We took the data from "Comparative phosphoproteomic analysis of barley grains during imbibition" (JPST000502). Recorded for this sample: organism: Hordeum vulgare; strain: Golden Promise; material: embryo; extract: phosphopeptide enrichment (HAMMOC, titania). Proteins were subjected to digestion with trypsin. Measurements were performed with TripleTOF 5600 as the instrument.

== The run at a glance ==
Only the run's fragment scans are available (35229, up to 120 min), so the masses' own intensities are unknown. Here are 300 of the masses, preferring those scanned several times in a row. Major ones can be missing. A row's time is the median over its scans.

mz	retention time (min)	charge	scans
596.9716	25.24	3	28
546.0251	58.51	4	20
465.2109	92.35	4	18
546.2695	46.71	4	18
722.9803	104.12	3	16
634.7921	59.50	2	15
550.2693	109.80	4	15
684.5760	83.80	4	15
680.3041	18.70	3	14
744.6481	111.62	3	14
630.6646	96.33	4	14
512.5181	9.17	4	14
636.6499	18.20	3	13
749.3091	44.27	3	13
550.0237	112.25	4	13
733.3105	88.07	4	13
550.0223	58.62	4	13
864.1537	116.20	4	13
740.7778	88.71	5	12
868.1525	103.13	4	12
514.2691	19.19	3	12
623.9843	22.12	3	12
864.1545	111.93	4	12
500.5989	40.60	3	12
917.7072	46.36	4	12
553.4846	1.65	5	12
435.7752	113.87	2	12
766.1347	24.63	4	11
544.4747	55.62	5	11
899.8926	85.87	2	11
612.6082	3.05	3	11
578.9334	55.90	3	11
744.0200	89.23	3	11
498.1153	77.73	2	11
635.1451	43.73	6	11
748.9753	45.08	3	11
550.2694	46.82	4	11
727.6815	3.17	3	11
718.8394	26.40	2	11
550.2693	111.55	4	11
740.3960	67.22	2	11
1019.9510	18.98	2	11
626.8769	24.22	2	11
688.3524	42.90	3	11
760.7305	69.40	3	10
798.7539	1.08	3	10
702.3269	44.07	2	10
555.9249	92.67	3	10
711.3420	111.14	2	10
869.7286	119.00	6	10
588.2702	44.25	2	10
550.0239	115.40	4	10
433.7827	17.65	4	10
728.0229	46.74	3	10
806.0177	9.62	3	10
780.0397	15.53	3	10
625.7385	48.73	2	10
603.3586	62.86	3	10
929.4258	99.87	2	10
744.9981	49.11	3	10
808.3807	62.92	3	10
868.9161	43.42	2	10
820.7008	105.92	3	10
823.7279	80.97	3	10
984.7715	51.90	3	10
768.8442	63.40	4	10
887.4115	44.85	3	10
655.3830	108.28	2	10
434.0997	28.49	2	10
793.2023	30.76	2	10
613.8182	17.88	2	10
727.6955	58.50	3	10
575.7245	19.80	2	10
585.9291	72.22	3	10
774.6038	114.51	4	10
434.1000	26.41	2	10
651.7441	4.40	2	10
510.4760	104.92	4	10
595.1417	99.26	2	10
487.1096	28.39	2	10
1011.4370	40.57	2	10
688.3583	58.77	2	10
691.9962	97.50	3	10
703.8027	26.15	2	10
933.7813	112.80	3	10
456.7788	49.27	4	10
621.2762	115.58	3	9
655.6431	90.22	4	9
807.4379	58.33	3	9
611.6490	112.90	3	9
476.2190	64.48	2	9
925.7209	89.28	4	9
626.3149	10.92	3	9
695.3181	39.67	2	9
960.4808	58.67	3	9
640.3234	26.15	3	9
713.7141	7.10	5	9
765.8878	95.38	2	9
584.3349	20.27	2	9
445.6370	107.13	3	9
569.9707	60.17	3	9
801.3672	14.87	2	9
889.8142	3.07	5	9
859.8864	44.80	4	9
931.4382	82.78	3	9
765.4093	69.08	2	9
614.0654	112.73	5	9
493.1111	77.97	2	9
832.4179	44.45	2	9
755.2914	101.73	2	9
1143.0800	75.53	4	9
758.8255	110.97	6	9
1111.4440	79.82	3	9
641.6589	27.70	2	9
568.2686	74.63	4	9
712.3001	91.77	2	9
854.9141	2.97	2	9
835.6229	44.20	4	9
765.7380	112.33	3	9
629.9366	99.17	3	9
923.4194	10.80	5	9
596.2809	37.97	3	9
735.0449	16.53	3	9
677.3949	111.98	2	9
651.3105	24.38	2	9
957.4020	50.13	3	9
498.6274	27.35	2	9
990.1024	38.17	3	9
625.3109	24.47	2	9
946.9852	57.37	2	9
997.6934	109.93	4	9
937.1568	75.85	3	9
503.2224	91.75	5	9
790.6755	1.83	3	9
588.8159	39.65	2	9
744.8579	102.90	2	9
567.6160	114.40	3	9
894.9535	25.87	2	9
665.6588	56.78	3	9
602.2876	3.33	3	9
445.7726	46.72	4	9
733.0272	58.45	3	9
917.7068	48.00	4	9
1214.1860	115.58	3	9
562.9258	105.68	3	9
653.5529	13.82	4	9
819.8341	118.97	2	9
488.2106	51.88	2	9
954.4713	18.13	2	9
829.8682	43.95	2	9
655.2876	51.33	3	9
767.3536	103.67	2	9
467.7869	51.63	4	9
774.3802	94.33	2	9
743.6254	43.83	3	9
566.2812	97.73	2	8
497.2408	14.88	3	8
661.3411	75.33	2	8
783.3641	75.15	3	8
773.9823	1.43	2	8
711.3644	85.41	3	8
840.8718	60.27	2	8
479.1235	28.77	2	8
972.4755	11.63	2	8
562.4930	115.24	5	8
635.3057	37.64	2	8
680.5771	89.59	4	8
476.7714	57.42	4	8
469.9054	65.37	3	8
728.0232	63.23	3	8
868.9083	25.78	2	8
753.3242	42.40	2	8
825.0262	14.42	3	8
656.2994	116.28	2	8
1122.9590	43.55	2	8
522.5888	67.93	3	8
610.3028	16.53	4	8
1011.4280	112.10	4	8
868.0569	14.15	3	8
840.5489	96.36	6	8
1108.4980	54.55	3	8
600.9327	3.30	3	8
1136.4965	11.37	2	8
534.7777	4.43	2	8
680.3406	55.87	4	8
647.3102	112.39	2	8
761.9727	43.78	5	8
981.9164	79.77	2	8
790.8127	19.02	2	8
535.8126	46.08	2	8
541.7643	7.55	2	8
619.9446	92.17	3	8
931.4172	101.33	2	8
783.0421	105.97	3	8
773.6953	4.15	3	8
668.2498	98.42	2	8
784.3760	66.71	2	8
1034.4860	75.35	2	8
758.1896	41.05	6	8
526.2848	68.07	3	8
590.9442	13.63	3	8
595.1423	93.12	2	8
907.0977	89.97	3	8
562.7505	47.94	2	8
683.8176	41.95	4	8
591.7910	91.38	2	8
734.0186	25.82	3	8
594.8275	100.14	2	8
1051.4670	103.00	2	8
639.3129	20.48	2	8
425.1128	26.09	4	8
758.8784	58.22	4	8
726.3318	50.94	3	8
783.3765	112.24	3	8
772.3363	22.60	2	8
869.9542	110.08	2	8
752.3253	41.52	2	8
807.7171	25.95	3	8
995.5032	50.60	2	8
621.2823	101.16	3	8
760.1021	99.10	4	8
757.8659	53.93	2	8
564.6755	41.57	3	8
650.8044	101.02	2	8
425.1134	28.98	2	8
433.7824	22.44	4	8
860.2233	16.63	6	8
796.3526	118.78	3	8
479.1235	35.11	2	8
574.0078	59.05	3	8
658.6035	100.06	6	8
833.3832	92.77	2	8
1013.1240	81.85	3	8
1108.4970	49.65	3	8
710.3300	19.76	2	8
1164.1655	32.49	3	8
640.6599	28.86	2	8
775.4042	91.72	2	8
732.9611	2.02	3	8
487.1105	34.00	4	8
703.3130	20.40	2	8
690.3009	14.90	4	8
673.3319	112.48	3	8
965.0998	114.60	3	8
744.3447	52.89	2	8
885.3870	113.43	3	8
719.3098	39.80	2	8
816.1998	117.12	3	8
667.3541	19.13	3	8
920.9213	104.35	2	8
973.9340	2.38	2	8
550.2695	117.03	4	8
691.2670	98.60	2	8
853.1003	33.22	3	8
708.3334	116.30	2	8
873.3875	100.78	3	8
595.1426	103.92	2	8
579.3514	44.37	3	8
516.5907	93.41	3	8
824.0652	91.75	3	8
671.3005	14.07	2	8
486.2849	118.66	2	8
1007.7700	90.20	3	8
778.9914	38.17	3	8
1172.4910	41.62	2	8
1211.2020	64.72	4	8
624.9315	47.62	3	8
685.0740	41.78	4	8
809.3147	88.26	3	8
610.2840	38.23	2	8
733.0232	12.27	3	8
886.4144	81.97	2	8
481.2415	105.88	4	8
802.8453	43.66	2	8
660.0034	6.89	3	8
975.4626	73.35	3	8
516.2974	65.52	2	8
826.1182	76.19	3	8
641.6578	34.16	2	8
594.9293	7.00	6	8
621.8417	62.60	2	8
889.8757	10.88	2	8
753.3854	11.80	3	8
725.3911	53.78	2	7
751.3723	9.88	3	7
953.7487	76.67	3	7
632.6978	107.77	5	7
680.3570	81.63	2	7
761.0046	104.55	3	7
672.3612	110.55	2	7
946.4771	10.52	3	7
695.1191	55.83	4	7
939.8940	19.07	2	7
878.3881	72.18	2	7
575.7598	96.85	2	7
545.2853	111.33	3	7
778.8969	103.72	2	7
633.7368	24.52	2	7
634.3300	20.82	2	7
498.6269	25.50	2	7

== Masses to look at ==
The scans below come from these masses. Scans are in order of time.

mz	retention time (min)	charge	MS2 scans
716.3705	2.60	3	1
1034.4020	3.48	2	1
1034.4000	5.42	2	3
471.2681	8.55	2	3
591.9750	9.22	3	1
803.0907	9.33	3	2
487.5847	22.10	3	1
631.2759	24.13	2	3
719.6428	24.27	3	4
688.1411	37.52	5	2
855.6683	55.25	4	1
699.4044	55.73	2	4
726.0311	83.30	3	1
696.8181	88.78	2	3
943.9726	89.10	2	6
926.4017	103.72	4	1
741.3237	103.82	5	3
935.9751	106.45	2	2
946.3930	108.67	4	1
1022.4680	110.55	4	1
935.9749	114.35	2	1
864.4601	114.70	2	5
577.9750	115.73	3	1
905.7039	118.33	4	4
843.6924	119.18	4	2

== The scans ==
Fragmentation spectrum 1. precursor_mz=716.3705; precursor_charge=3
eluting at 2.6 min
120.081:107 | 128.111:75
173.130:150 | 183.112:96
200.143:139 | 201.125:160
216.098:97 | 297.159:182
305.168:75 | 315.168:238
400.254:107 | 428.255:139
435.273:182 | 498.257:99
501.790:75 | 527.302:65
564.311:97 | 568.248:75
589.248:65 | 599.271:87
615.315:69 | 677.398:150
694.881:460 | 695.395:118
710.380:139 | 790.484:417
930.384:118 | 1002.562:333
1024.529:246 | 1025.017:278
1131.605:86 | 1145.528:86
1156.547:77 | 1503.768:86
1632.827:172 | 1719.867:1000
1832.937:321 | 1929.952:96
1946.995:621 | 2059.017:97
Likeliest peptide: VTNLSEDTREPDLLELFR
Estimated confidence: 99%
Annotated peaks:
mz,ion
120.081,immonium F
173.130,a2
183.112,b2-H2O
201.125,b2
216.098,int(TN)
297.159,b3-H2O
315.168,b3
400.254,a4
428.255,b4
435.273,y3
498.257,b5-NH3
501.790,y8(2+)
564.311,y4
677.398,y5
694.881,y11(2+)
710.380,parent-H2O(3+)
790.484,y6
1002.562,y8
1024.529,y17(2+)
1131.605,y9
1145.528,b10
1503.768,y12
1632.827,y13
1719.867,y14
1832.937,y15
1929.952,y16-NH3
1946.995,y16

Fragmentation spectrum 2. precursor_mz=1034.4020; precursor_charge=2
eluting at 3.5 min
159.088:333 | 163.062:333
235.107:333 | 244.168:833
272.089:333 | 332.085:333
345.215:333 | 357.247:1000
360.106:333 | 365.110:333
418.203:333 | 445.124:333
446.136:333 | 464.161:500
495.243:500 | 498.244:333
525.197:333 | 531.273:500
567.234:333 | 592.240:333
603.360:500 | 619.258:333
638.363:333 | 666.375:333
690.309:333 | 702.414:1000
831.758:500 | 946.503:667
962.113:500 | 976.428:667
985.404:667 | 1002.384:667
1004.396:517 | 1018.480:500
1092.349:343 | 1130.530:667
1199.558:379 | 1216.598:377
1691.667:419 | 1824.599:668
Likeliest peptide: SDSSSSDSSS[Phospho]DEDVM[Oxidation]VLPK
Estimated confidence: 40%
Could also be: SDSSSSDS[Phospho]SSDEDVM[Oxidation]VLPK - 20%; SDSSSSDSS[Phospho]SDEDVM[Oxidation]VLPK - 15%; SDSSSS[Phospho]DSSSDEDVM[Oxidation]VLPK - 5%
The peaks do not settle the modification site.
Annotated peaks, taking the likeliest candidate:
mz,ion
244.168,y2
272.089,b3-H2O
357.247,y3
360.106,int(DED)
464.161,b5
603.360,y5
702.414,y6
946.503,y8
985.404,parent-H3PO4(2+)
1130.530,y10-H3PO4
1691.667,y15

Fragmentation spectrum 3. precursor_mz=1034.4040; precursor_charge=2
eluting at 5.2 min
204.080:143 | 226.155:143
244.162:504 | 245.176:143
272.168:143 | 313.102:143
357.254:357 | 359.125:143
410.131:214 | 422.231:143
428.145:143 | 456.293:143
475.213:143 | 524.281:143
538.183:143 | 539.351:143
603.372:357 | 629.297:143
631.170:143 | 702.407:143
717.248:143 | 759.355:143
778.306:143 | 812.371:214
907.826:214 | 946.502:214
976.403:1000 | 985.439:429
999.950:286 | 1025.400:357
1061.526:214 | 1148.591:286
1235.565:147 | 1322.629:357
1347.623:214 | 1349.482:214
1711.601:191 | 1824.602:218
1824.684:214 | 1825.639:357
Likeliest peptide: S[Phospho]DSSSSDSSSDEDVM[Oxidation]VLPK
Estimated confidence: 25%
Could also be: SDSS[Phospho]SSDSSSDEDVM[Oxidation]VLPK - 25%; SDSSS[Phospho]SDSSSDEDVM[Oxidation]VLPK - 20%; SDS[Phospho]SSSDSSSDEDVM[Oxidation]VLPK - 10%
The peaks do not settle the modification site.
Annotated peaks, taking the likeliest candidate:
mz,ion
226.155,y2-H2O
244.162,y2
357.254,y3
359.125,b4-H3PO4
631.170,b6
946.502,y8
985.439,parent-H3PO4(2+)
1025.400,parent-H2O(2+)
1061.526,y9
1235.565,y11
1322.629,y12
1711.601,b16
1824.602,b17

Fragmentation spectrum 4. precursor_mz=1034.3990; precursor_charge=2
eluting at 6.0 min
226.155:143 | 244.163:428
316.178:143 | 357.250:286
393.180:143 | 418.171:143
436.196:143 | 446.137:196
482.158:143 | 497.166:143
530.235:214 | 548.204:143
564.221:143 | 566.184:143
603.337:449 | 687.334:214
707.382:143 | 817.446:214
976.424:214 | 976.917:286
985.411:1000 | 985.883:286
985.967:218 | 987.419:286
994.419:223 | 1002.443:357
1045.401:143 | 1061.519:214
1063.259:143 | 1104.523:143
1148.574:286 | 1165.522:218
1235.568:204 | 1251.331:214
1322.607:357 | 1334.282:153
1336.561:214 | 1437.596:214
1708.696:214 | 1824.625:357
Likeliest peptide: S[Phospho]DSSSSDSSSDEDVM[Oxidation]VLPK
Estimated confidence: 25%
Could also be: SDSSS[Phospho]SDSSSDEDVM[Oxidation]VLPK - 25%; SDSS[Phospho]SSDSSSDEDVM[Oxidation]VLPK - 20%; SDS[Phospho]SSSDSSSDEDVM[Oxidation]VLPK - 10%
The peaks do not settle the modification site.
Annotated peaks, taking the likeliest candidate:
mz,ion
226.155,y2-H2O
244.163,y2
357.250,y3
817.446,y7
985.411,parent-H3PO4(2+)
1061.519,y9
1235.568,y11
1251.331,b12
1322.607,y12
1824.625,b17

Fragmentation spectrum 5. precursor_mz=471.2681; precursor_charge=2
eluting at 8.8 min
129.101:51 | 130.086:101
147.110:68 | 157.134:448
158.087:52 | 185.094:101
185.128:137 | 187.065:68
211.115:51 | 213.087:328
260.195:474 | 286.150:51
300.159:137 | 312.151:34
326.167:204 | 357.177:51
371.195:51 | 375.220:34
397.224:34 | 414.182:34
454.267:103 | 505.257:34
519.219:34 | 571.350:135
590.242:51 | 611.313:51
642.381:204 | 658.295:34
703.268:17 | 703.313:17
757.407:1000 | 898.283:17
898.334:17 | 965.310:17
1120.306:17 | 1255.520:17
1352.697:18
Likeliest peptide: AIDAVPDLK
Estimated confidence: 99%
Annotated peaks:
mz,ion
129.101,y1-H2O
130.086,y1-NH3
157.134,a2
185.128,b2
213.087,int(PD)
260.195,y2
300.159,b3
371.195,b4
375.220,y3
454.267,y4-H2O
571.350,y5
642.381,y6
757.407,y7

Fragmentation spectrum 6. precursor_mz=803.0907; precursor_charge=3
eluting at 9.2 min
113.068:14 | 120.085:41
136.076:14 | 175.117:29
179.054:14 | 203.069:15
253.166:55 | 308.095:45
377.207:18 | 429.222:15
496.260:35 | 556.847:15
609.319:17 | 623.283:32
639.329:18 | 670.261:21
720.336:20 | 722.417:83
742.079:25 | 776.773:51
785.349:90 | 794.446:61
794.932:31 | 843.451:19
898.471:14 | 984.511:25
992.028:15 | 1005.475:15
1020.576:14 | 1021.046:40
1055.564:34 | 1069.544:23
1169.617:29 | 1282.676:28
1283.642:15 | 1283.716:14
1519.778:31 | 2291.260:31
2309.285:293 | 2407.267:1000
Likeliest peptide: LRGPLPRPAS[Phospho]LNAFDIISFSR
Estimated confidence: 99%
Annotated peaks:
mz,ion
175.117,y1
253.166,b2-NH3
496.260,y4
722.417,y6
794.446,b15-H3PO4(2+)
984.511,y8
992.028,y18-H3PO4(2+)
1055.564,y9
1069.544,y19(2+)
1169.617,y10
1282.676,y11
1519.778,y14-H3PO4
2407.267,parent

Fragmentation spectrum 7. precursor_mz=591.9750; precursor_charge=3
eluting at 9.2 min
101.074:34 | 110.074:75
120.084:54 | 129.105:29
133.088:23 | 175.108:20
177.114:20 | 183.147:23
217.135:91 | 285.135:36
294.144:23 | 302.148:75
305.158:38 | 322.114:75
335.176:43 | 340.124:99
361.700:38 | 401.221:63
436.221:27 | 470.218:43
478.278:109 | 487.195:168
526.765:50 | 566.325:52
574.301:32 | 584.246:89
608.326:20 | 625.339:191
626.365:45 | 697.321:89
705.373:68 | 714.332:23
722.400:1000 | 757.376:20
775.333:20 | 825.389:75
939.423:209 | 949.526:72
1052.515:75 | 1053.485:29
Likeliest peptide: DSHFPIQNLPFGVFR
Estimated confidence: 99%
Annotated peaks:
mz,ion
110.074,immonium H
120.084,immonium F
285.135,int(HF)
302.148,int(PFG)
305.158,y2-NH3
322.114,b3-H2O
340.124,b3
361.700,y6(2+)
401.221,int(PFGV)
470.218,b8(2+)
478.278,y4
487.195,b4
526.765,b9(2+)
566.325,int(PIQNL)
584.246,b5
608.326,y5-NH3
625.339,y5
697.321,b6
705.373,y6-NH3
722.400,y6
825.389,b7
939.423,b8
949.526,y8
1052.515,b9

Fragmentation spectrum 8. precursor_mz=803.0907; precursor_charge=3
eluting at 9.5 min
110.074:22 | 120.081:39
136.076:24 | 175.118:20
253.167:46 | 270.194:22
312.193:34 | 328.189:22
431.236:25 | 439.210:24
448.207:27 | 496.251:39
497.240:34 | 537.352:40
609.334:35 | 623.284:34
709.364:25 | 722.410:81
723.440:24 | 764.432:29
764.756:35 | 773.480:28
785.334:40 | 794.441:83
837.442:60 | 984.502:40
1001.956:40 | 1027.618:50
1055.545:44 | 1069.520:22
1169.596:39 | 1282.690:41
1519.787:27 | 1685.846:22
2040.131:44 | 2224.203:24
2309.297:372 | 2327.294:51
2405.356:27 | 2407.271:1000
Same precursor as scan 6 and at about the same time. The peaks in common include that scan's y1, y4, y6, y8, y9, y10 and y11.
Likeliest peptide: LRGPLPRPAS[Phospho]LNAFDIISFSR
Estimated confidence: 99%
Annotated peaks:
mz,ion
120.081,immonium F
175.118,y1
253.167,b2-NH3
270.194,b2
496.251,y4
537.352,b5
609.334,y5
722.410,y6
773.480,b7-NH3
794.441,b15-H3PO4(2+)
837.442,y7
984.502,y8
1027.618,b10-H3PO4
1055.545,y9
1169.596,y10
1282.690,y11
1519.787,y14-H3PO4
1685.846,b15
2040.131,y19-H3PO4
2407.271,parent

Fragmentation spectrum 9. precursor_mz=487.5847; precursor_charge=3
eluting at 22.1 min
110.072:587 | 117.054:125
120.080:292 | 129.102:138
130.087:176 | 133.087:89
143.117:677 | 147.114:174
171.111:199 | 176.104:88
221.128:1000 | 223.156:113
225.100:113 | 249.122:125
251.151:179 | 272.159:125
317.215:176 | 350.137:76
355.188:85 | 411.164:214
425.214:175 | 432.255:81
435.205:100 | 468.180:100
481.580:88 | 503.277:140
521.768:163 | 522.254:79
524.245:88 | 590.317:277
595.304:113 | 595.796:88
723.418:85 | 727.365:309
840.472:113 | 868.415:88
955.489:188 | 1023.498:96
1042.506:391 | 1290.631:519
Likeliest peptide: AVTFSDLHSADGLK
Estimated confidence: 99%
Annotated peaks:
mz,ion
110.072,immonium H
120.080,immonium F
129.102,y1-H2O
130.087,y1-NH3
143.117,a2
147.114,y1
171.111,b2
221.128,int(TF-CO)
223.156,int(LH-CO)
249.122,int(TF)
251.151,int(LH)
272.159,b3
317.215,y3
350.137,int(FSD)
355.188,y7-H2O(2+)
411.164,int(HSAD)
481.580,parent-H2O(3+)
503.277,y5
521.768,y10(2+)
590.317,y6
595.304,y11(2+)
727.365,y7
840.472,y8
955.489,y9
1042.506,y10
1290.631,y12

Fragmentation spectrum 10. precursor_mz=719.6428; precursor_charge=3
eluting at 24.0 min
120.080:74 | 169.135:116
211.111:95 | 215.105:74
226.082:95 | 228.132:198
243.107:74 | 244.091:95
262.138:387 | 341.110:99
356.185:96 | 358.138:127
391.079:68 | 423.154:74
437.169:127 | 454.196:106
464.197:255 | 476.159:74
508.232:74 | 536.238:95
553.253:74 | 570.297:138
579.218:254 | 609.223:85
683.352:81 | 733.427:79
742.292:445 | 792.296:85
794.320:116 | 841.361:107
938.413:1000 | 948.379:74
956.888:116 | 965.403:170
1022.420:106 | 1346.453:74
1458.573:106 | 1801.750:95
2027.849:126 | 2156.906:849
Likeliest peptide: LNQDVLQC[Glutathione]PVYDSDDK
Estimated confidence: 90%
Annotated peaks:
mz,ion
211.111,b2-NH3
215.105,int(DV)
228.132,b2
243.107,int(NQ)
262.138,y2
358.138,int(NQD)
454.196,b4-NH3
464.197,y4
553.253,b5-NH3
570.297,b5
579.218,y5
742.292,y6
794.320,y11(2+)
841.361,y7
938.413,y8
956.888,y14-NH3(2+)
965.403,y14(2+)
1022.420,y15(2+)
1801.750,y13
2156.906,parent

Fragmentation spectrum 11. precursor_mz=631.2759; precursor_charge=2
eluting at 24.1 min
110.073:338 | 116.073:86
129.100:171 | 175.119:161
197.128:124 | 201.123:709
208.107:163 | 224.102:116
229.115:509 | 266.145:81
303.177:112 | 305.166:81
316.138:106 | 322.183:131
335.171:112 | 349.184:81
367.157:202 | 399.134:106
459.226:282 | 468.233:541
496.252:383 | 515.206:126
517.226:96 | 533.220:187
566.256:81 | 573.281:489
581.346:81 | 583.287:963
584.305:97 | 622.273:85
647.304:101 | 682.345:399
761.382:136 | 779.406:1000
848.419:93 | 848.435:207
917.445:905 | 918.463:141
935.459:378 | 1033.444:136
Likeliest peptide: DLSS[Phospho]PVSSSFR
Estimated confidence: 98%
Annotated peaks:
mz,ion
175.119,y1
197.128,int(PV)
201.123,a2
229.115,b2
305.166,y2-NH3
322.183,y2
468.233,y9-H3PO4(2+)
496.252,y4
517.226,y9(2+)
566.256,y5-NH3
583.287,y5
622.273,parent-H2O(2+)
682.345,y6
761.382,y7-H2O
779.406,y7
848.419,y8-H3PO4
935.459,y9-H3PO4
1033.444,y9

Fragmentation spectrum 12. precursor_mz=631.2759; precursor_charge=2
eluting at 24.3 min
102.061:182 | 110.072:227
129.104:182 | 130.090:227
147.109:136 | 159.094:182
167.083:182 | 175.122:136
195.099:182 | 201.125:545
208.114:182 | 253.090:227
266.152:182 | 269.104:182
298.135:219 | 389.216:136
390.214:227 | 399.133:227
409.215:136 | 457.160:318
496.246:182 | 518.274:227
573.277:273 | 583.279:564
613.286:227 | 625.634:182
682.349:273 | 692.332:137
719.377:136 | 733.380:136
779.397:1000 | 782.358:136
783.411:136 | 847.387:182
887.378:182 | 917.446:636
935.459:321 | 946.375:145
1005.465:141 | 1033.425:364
The same precursor as scan 11 and at about the same time. Shared peaks include scan 11's y4, y5, y6, y7 and y9.
Likeliest peptide: DLSS[Phospho]PVSSSFR
Estimated confidence: 60%
Could also be: DLS[Phospho]SPVSSSFR - 40%
The peaks do not settle the modification site.
Annotated peaks, taking the likeliest candidate:
mz,ion
201.125,a2
298.135,b3-H2O
409.215,y3
496.246,y4
583.279,y5
682.349,y6
779.397,y7
935.459,y9-H3PO4
1033.425,y9

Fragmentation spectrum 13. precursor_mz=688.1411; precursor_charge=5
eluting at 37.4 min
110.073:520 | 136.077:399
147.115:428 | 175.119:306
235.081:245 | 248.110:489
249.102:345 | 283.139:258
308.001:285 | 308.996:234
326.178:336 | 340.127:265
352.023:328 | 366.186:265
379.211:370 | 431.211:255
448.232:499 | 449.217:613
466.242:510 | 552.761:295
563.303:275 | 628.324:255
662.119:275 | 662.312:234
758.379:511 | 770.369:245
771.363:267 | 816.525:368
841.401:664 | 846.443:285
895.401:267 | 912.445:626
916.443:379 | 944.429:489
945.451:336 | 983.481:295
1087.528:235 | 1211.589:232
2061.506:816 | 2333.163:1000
Likeliest peptide: QHLSPQGGGGGQPPVPRS[Phospho]PTPLDLAAASAYHHR
Estimated confidence: 60%
Could also be: QHLSPQGGGGGQPPVPRSPT[Phospho]PLDLAAASAYHHR - 25%
The peaks do not settle the modification site.
Annotated peaks, taking the likeliest candidate:
mz,ion
110.073,immonium H
136.077,immonium Y
175.119,y1
248.110,b2-H2O
249.102,b2-NH3
283.139,int(PQG)
366.186,y10(3+)
379.211,b3
448.232,b4-H2O
449.217,b4-NH3
466.242,b4
552.761,b12(2+)
563.303,b5
770.369,y6
841.401,y7
912.445,y8
983.481,y9
1211.589,y11
2333.163,y21

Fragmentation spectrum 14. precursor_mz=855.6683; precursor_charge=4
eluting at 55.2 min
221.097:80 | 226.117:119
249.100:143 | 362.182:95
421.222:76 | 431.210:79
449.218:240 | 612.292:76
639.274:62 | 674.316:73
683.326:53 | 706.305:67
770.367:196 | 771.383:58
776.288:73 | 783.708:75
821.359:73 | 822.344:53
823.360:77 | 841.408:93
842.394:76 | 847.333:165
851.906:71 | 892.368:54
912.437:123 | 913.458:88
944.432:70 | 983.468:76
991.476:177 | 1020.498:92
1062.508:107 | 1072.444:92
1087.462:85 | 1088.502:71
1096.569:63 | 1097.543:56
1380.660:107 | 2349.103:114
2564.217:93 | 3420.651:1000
Likeliest peptide: [Gln->pyro-Glu]-QHLSPQGGGGGQPPVPRS[Phospho]PTPLDLAAASAYHHR
Estimated confidence: 60%
Could also be: [Gln->pyro-Glu]-QHLSPQGGGGGQPPVPRSPT[Phospho]PLDLAAASAYHHR - 25%
The peaks do not settle the modification site.
Annotated peaks, taking the likeliest candidate:
mz,ion
249.100,b2
362.182,b3
421.222,a4
431.210,b4-H2O
449.218,b4
612.292,y4
674.316,b6
683.326,y5
770.367,y6
841.408,y7
912.437,y8
983.468,y9
1020.498,y18(2+)
1096.569,y10
1380.660,b15

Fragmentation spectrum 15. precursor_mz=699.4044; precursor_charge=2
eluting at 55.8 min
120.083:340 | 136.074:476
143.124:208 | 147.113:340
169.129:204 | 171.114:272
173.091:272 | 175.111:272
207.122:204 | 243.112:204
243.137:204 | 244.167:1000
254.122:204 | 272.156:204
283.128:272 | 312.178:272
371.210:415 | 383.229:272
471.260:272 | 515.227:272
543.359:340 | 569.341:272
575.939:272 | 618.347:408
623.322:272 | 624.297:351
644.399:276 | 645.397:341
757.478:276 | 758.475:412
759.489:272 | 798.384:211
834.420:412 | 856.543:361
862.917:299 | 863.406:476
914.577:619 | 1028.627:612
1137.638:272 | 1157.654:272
Likeliest peptide: AGLENGVLTVTVPK
Estimated confidence: 90%
Annotated peaks:
mz,ion
147.113,y1
244.167,y2
543.359,y5
623.322,b7-H2O
624.297,b7-NH3
644.399,y6
757.478,y7
856.543,y8

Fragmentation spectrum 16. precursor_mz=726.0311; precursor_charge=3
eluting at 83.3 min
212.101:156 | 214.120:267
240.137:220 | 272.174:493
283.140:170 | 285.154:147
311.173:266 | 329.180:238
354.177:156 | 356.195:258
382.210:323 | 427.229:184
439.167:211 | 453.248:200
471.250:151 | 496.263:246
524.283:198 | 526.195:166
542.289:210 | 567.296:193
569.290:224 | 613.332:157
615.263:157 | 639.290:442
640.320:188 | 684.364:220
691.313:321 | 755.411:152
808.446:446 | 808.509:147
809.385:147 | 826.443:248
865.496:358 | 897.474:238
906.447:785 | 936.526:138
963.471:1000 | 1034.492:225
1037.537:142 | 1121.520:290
Likeliest peptide: ASVAAAAAAAAASASAGPAVLSS[Phospho]PR
Estimated confidence: 98%
Annotated peaks:
mz,ion
240.137,b3-H2O
272.174,y2
285.154,int(AAAA)
311.173,b4-H2O
329.180,b4
382.210,b5-H2O
439.167,y3
453.248,b6-H2O
471.250,b6
524.283,b7-H2O
526.195,y4
542.289,b7
613.332,b8
639.290,y5
684.364,b9
755.411,b10
808.446,b11-H2O
809.385,y7
826.443,b11
865.496,y9-H3PO4
897.474,b12
906.447,y8
936.526,y10-H3PO4
963.471,y9
1034.492,y10
1037.537,b14-H2O
1121.520,y11

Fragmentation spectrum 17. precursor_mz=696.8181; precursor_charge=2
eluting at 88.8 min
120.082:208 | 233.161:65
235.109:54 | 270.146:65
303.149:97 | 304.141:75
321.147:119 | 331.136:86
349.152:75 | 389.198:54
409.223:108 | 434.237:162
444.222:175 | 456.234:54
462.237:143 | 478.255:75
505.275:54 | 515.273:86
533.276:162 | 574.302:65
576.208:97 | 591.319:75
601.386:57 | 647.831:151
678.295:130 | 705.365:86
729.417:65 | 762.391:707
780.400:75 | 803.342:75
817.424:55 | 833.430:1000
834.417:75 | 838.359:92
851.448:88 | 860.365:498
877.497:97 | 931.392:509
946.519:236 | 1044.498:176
Likeliest peptide: GGSFLAGNLS[Phospho]FSR
Estimated confidence: 90%
Could also be: GGSFLAGNLSFS[Phospho]R - 10%
The peaks do not settle the modification site.
Annotated peaks, taking the likeliest candidate:
mz,ion
120.082,immonium F
235.109,int(SF)
331.136,b4-H2O
349.152,b4
409.223,y3
444.222,b5-H2O
462.237,b5
505.275,a6
533.276,b6
576.208,y4
591.319,y5-H3PO4
647.831,parent-H3PO4(2+)
705.365,y6-H3PO4
762.391,y7-H3PO4
803.342,y6
817.424,b9
833.430,y8-H3PO4
860.365,y7
931.392,y8
946.519,y9-H3PO4
1044.498,y9

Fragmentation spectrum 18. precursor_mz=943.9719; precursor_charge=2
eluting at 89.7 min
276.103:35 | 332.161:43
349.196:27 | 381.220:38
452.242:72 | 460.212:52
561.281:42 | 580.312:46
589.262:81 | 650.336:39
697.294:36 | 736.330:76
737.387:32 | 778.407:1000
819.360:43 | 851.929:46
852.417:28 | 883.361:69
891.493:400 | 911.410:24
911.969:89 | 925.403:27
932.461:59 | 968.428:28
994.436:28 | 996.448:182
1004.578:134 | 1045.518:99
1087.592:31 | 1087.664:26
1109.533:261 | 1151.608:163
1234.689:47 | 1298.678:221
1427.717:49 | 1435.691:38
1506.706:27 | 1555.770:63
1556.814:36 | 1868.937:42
Likeliest peptide: LAM[Oxidation]QEFM[Oxidation]ILPTGAASFK
Estimated confidence: 99%
Annotated peaks:
mz,ion
332.161,b3
381.220,y3
452.242,y4
580.312,y6
589.262,b5
736.330,b6
778.407,y8
851.929,y15(2+)
883.361,b7
891.493,y9
911.969,parent-CH4SO(2+)
996.448,b8
1004.578,y10
1109.533,b9
1151.608,y11
1298.678,y12
1427.717,y13
1435.691,b13
1506.706,b14
1555.770,y14

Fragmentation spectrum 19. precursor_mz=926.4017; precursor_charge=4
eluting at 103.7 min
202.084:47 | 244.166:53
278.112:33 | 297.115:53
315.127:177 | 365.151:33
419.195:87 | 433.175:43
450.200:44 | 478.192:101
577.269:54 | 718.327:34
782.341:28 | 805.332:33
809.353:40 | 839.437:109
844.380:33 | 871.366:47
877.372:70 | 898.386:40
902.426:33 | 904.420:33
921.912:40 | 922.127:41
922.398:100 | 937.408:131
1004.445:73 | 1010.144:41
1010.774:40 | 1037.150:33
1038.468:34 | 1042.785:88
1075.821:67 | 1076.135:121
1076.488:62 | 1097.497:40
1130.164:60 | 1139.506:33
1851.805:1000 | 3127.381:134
Likeliest peptide: [Acetyl]-ASNYVDTTGEEGRFHTHGHHSNSTTPTGEAAS[Phospho]PK
Estimated confidence: 55%
Annotated peaks:
mz,ion
202.084,int(SN)
244.166,y2
278.112,int(NY)
297.115,b3-H2O
315.127,b3
450.200,a4
478.192,b4
577.269,b5
839.437,y9-H3PO4
871.366,y17-NH3(2+)
877.372,b8-NH3
904.420,b16(2+)
921.912,parent-H2O(4+)
922.127,parent-NH3(4+)
937.408,y9
1004.445,y28(3+)
1038.468,y10
1042.785,y29(3+)
1075.821,y30(3+)
1130.164,y31(3+)
1139.506,y11
1851.805,parent(2+)
3127.381,y30-H3PO4

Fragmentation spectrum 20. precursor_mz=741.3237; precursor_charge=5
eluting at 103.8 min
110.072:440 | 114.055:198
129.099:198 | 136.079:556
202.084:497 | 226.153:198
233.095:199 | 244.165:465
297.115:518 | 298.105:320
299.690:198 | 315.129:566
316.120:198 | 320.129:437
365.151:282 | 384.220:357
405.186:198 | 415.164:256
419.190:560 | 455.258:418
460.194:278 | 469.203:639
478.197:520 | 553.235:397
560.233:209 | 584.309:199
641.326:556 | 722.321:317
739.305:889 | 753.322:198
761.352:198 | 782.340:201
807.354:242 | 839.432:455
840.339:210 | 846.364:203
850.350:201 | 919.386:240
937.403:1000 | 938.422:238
Likeliest peptide: [Acetyl]-ASNYVDTTGEEGRFHTHGHHSNSTTPTGEAAS[Phospho]PK
Estimated confidence: 90%
Annotated peaks:
mz,ion
110.072,immonium H
114.055,b1
136.079,immonium Y
226.153,y2-H2O
233.095,y4-NH3(2+)
244.165,y2
297.115,b3-H2O
298.105,b3-NH3
315.129,b3
384.220,y4-H3PO4
455.258,y5-H3PO4
460.194,y9-H2O(2+)
469.203,y9(2+)
478.197,b4
553.235,y5
560.233,b5-NH3
584.309,y6-H3PO4
641.326,y7-H3PO4
739.305,y7
839.432,y9-H3PO4
840.339,y8
919.386,y9-H2O
937.403,y9

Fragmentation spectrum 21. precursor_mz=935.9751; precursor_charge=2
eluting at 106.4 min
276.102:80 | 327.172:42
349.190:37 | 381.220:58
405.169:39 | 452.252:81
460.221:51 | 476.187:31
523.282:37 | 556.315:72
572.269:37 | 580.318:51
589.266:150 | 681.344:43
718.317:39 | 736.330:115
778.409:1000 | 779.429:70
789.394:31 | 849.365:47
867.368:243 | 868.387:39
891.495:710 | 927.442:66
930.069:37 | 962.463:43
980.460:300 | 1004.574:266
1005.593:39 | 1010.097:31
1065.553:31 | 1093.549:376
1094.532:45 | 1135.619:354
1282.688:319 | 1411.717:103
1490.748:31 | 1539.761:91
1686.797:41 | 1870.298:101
Relative to scan 18, this peptide measures about 15.99 Da lighter. Shared peaks include scan 18's b5, b6, y3, y4, y6, y8, y9 and y10. Shifted by that mass: scan 18's b7 to 867.368, b8 to 980.460, b9 to 1093.549, y11 to 1135.619, y12 to 1282.688.
Likeliest peptide: LAM[Oxidation]QEFMILPTGAASFK
Estimated confidence: 99%
Annotated peaks:
mz,ion
276.102,int(M[Oxidation]Q)
381.220,y3
452.252,y4
460.221,b4
523.282,y5
580.318,y6
589.266,b5
681.344,y7
718.317,b6-H2O
736.330,b6
778.409,y8
849.365,b7-H2O
867.368,b7
891.495,y9
962.463,b8-H2O
980.460,b8
1004.574,y10
1065.553,a9
1093.549,b9
1135.619,y11
1282.688,y12
1411.717,y13
1490.748,b14
1539.761,y14
1686.797,y15

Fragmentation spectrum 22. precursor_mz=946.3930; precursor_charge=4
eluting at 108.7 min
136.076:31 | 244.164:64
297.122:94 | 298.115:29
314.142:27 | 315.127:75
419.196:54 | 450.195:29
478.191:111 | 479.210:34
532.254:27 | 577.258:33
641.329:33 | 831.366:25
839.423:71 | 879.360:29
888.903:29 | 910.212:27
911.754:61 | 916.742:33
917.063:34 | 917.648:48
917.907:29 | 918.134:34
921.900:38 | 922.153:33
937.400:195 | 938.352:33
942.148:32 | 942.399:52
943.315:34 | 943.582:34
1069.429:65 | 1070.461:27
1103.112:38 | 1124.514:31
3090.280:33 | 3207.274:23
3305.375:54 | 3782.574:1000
Likeliest peptide: [Acetyl]-ASNYVDTTGEEGRFHTHGHHSNSTT[Phospho]PTGEAAS[Phospho]PK
Estimated confidence: 15%
Could also be: [Acetyl]-ASNYVDTTGEEGRFHTHGHHSNS[Phospho]TTPTGEAAS[Phospho]PK - 10%; [Acetyl]-ASNYVDTTGEEGRFHTHGHHS[Phospho]NSTTPTGEAAS[Phospho]PK - 10%; [Acetyl]-ASNYVDT[Phospho]TGEEGRFHTHGHHSNSTTPTGEAAS[Phospho]PK - 5%
The peaks do not settle the modification site.
Annotated peaks, taking the likeliest candidate:
mz,ion
136.076,immonium Y
244.164,y2
297.122,b3-H2O
315.127,b3
450.195,a4
478.191,b4
479.210,int(YVDT)
577.258,b5
641.329,y7-H3PO4
839.423,y9-H3PO4
921.900,parent-H3PO4(4+)
922.153,parent-H3PO4(4+)+i
937.400,y9
1069.429,y29(3+)
3305.375,y30

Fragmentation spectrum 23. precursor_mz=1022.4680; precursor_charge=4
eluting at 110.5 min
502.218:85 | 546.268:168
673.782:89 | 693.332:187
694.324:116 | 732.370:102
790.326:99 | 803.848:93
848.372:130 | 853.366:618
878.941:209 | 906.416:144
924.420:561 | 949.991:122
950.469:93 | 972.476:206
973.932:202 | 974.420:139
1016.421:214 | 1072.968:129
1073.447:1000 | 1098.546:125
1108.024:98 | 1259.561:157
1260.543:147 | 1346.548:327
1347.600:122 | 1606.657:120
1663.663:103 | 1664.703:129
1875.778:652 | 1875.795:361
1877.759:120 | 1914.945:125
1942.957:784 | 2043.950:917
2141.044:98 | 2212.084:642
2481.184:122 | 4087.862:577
Likeliest peptide: REVAAFLAQTSHETTGGWPTAPDGPYSWGYC[Carbamidomethyl]FNQER
Estimated confidence: 90%
Annotated peaks:
mz,ion
546.268,y4
673.782,y10(2+)
693.332,y5
803.848,y12(2+)
853.366,y6
878.941,b17(2+)
1016.421,y7
1072.968,y18(2+)
1073.447,y8
1346.548,y10
1606.657,y12
1663.663,y13
1875.778,y15
1914.945,a18
1942.957,b18
2141.044,b20
2212.084,b21
2481.184,b24

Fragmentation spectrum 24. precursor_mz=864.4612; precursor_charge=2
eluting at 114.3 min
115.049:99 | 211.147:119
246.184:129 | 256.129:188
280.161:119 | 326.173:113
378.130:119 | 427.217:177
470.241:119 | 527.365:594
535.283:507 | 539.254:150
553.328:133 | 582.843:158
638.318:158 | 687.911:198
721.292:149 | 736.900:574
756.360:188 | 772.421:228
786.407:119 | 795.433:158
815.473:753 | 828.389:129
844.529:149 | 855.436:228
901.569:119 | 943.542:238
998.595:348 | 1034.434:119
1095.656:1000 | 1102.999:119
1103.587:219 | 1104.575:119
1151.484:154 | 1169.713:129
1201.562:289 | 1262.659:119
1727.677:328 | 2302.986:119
Likeliest peptide: SPAPLS[Phospho]PPGFAVPLAVK
Estimated confidence: 99%
Annotated peaks:
mz,ion
246.184,y2
256.129,b3
470.241,int(PPGFA)
527.365,y5
535.283,b6-H3PO4
582.843,y12-H3PO4(2+)
687.911,y14-H3PO4(2+)
736.900,y14(2+)
772.421,y15(2+)
786.407,b9-H3PO4
815.473,parent-H3PO4(2+)
844.529,y8
998.595,y10
1095.656,y11
1103.587,b12-H3PO4
1201.562,b12
1262.659,y12

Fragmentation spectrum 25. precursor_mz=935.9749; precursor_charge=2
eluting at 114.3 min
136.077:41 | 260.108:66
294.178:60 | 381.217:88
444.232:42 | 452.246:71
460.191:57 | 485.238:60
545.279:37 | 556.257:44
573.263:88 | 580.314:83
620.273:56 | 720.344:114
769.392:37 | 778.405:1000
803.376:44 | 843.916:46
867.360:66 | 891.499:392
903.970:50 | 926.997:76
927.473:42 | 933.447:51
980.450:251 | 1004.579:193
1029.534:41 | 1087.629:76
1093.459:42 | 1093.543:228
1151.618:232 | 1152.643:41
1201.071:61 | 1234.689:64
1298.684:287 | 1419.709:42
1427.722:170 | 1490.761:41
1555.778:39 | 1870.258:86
The same precursor as scan 21, but 8 min later. A modification may sit on another residue here, which would move the fragments between the two sites. Shared peaks include scan 21's b9, b14, y3, y4, y6, y8, y9 and y10.
Likeliest peptide: LAMQEFM[Oxidation]ILPTGAASFK
Estimated confidence: 99%
Annotated peaks:
mz,ion
260.108,int(MQ)
294.178,y2
381.217,y3
444.232,b4
452.246,y4
485.238,int(PTGAAS)
545.279,a5
573.263,b5
580.314,y6
720.344,b6
769.392,y14-H2O(2+)
778.405,y8
803.376,b7-CH4SO
843.916,y15(2+)
867.360,b7
891.499,y9
927.473,parent-NH3(2+)
980.450,b8
1004.579,y10
1093.543,b9
1151.618,y11
1234.689,y12-CH4SO
1298.684,y12
1419.709,b13
1427.722,y13
1490.761,b14
1555.778,y14

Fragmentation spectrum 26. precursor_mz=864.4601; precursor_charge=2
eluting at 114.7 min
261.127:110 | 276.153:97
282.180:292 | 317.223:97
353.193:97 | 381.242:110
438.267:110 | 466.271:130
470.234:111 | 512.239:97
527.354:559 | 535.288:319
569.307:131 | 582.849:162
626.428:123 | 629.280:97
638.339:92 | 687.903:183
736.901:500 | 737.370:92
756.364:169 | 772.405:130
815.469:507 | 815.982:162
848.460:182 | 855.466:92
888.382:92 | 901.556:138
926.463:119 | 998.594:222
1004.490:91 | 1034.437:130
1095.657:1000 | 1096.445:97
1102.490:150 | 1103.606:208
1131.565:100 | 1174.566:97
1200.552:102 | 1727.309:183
Same precursor as scan 24 and at about the same time. The peaks in common include scan 24's y5, y10, y11, y14(2+) and y15(2+).
Likeliest peptide: SPAPLS[Phospho]PPGFAVPLAVK
Estimated confidence: 99%
Annotated peaks:
mz,ion
282.180,int(APL)
317.223,y3
466.271,b5
527.354,y5
535.288,b6-H3PO4
569.307,int(PPGFAV)
582.849,y12-H3PO4(2+)
626.428,y6
687.903,y14-H3PO4(2+)
736.901,y14(2+)
772.405,y15(2+)
815.469,parent-H3PO4(2+)
855.466,parent-H2O(2+)
901.556,y9
998.594,y10
1095.657,y11
1102.490,b11
1103.606,b12-H3PO4

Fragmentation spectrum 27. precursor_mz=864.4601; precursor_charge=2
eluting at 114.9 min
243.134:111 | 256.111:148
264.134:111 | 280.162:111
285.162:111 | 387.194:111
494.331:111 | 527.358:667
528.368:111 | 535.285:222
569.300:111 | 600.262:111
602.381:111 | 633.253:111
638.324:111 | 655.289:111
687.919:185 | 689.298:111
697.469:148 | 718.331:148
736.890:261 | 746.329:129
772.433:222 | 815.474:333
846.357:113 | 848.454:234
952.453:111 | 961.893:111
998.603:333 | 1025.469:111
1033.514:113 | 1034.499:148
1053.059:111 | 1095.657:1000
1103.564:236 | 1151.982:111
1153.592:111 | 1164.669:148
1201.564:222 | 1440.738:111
The same precursor as scan 26 and at about the same time. The peaks in common include that scan's y5, y10, y11 and y14(2+).
Likeliest peptide: SPAPLS[Phospho]PPGFAVPLAVK
Estimated confidence: 90%
Annotated peaks:
mz,ion
527.358,y5
535.285,b6-H3PO4
633.253,b6
687.919,y14-H3PO4(2+)
697.469,y7
736.890,y14(2+)
772.433,y15(2+)
815.474,parent-H3PO4(2+)
998.603,y10
1095.657,y11
1164.669,y12-H3PO4
1201.564,b12

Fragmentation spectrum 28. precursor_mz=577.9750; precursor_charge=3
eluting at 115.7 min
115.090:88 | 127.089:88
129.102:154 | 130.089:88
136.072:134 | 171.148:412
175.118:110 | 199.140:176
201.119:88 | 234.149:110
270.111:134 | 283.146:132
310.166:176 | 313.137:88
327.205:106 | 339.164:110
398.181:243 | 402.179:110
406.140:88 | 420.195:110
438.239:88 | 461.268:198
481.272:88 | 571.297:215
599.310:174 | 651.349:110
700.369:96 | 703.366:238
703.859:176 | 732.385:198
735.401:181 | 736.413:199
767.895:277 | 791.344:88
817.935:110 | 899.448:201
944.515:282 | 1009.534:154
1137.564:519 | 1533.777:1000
Likeliest peptide: VVAGPGDKPM[Oxidation]INVQYK
Estimated confidence: 90%
Annotated peaks:
mz,ion
129.102,y1-H2O
130.089,y1-NH3
171.148,a2
199.140,b2
270.111,int(PGD)
327.205,b4
438.239,y3
481.272,b6
571.297,int(PM[Oxidation]INV)
651.349,y5
703.366,y12(2+)
1533.777,y14

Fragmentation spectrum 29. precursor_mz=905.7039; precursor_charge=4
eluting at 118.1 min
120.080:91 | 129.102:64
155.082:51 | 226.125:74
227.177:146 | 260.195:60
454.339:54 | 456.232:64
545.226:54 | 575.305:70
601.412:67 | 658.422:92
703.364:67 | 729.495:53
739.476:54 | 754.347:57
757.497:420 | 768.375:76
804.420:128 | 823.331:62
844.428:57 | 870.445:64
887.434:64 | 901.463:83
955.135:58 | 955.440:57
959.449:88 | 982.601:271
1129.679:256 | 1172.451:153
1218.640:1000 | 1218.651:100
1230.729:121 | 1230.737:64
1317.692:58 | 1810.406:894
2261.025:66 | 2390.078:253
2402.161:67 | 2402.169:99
Likeliest peptide: KVILFGVPGAFTPTC[Glutathione]SNQHVPGFITQAEDLK
Estimated confidence: 35%
Annotated peaks:
mz,ion
120.080,immonium F
129.102,y1-H2O
155.082,int(PG)
227.177,int(IL)
260.195,y2
454.339,b4
575.305,y5
601.412,b5
658.422,b6
703.364,y6
757.497,b7
768.375,b19(3+)
804.420,y7
982.601,b10
1129.679,b11
1218.640,y11
1230.729,b12
1317.692,y12
1810.406,parent(2+)
2390.078,y19
2402.161,b20

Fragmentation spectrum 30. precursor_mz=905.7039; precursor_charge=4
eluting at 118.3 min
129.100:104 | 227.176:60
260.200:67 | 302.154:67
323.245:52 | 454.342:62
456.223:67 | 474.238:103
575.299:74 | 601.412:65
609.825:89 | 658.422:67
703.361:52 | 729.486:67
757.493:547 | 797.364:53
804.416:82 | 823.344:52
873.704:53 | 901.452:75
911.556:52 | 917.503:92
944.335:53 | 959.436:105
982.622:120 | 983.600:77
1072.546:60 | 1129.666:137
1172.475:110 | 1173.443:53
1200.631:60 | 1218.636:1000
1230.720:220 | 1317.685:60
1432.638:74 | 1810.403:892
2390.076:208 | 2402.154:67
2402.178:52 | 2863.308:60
Likeliest peptide: KVILFGVPGAFTPTC[Glutathione]SNQHVPGFITQAEDLK
Estimated confidence: 80%
Annotated peaks:
mz,ion
227.176,int(IL)
260.200,y2
323.245,b3-H2O
454.342,b4
474.238,int(PGAFT)
575.299,y5
601.412,b5
609.825,y11(2+)
658.422,b6
703.361,y6
757.493,b7
797.364,y19(3+)
804.416,y7
901.452,parent-NH3(4+)
911.556,b9
917.503,y8
982.622,b10
1129.666,b11
1200.631,y11-H2O
1218.636,y11
1230.720,b12
1317.685,y12
1810.403,parent(2+)
2390.076,y19
2402.154,b20
2863.308,y24

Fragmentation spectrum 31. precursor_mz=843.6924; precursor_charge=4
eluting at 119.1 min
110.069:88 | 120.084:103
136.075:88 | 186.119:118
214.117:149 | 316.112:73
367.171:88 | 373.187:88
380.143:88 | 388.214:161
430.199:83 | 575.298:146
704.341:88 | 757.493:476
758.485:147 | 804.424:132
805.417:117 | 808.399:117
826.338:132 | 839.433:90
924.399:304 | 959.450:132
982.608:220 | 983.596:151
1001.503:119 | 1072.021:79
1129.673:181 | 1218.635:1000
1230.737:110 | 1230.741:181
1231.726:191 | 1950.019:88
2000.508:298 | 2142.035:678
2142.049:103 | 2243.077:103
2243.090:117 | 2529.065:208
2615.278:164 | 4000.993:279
Likeliest peptide: KVILFGVPGAFTPTC[Carbamidomethyl]SNQHVPGFITQAEDLK
Estimated confidence: 60%
Annotated peaks:
mz,ion
110.069,immonium H
120.084,immonium F
316.112,int(AED)
373.187,int(PGAF)
575.298,y5
757.493,b7
804.424,y7
839.433,parent-NH3(4+)
982.608,b10
1129.673,b11
1218.635,y11
1230.737,b12
2142.035,y19
2243.077,y20
2615.278,y24

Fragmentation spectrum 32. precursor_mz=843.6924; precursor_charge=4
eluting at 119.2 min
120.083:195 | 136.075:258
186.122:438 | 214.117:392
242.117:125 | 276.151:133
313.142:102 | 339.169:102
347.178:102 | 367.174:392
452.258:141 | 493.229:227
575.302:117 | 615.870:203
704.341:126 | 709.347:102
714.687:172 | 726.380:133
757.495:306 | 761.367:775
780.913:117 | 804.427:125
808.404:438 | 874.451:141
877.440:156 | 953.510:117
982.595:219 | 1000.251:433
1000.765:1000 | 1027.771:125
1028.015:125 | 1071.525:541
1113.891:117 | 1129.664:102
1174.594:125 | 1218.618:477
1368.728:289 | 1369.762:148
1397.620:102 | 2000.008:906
Likeliest peptide: KVILFGVPGAFTPTC[Carbamidomethyl]SNQHVPGFITQAEDLK
Estimated confidence: 60%
Annotated peaks:
mz,ion
120.083,immonium F
575.302,y5
615.870,b12(2+)
714.687,y19(3+)
757.495,b7
982.595,b10
1028.015,b19(2+)
1071.525,y19(2+)
1129.664,b11
1218.618,y11

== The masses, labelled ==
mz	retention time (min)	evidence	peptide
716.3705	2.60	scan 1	VTNLSEDTREPDLLELFR
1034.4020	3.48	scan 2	SDSSSSDSSS[Phospho]DEDVM[Oxidation]VLPK (site uncertain)
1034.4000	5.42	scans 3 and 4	S[Phospho]DSSSSDSSSDEDVM[Oxidation]VLPK (only a guess)
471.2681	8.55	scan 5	AIDAVPDLK
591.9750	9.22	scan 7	DSHFPIQNLPFGVFR
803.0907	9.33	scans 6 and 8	LRGPLPRPAS[Phospho]LNAFDIISFSR
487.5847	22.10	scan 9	AVTFSDLHSADGLK
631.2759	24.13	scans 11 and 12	DLSS[Phospho]PVSSSFR
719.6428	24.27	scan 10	LNQDVLQC[Glutathione]PVYDSDDK
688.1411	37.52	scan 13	QHLSPQGGGGGQPPVPRS[Phospho]PTPLDLAAASAYHHR (site uncertain)
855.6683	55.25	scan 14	[Gln->pyro-Glu]-QHLSPQGGGGGQPPVPRS[Phospho]PTPLDLAAASAYHHR (site uncertain)
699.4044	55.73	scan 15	AGLENGVLTVTVPK
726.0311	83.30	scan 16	ASVAAAAAAAAASASAGPAVLSS[Phospho]PR
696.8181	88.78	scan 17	GGSFLAGNLS[Phospho]FSR (site uncertain)
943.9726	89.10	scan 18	LAM[Oxidation]QEFM[Oxidation]ILPTGAASFK
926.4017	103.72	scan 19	[Acetyl]-ASNYVDTTGEEGRFHTHGHHSNSTTPTGEAAS[Phospho]PK (uncertain)
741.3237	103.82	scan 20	[Acetyl]-ASNYVDTTGEEGRFHTHGHHSNSTTPTGEAAS[Phospho]PK
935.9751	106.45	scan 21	LAM[Oxidation]QEFMILPTGAASFK
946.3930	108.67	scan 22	[Acetyl]-ASNYVDTTGEEGRFHTHGHHSNSTT[Phospho]PTGEAAS[Phospho]PK (only a guess)
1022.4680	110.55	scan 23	REVAAFLAQTSHETTGGWPTAPDGPYSWGYC[Carbamidomethyl]FNQER
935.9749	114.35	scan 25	LAMQEFM[Oxidation]ILPTGAASFK
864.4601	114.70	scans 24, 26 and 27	SPAPLS[Phospho]PPGFAVPLAVK
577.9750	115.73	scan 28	VVAGPGDKPM[Oxidation]INVQYK
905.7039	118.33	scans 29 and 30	KVILFGVPGAFTPTC[Glutathione]SNQHVPGFITQAEDLK (uncertain)
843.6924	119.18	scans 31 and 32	KVILFGVPGAFTPTC[Carbamidomethyl]SNQHVPGFITQAEDLK (uncertain)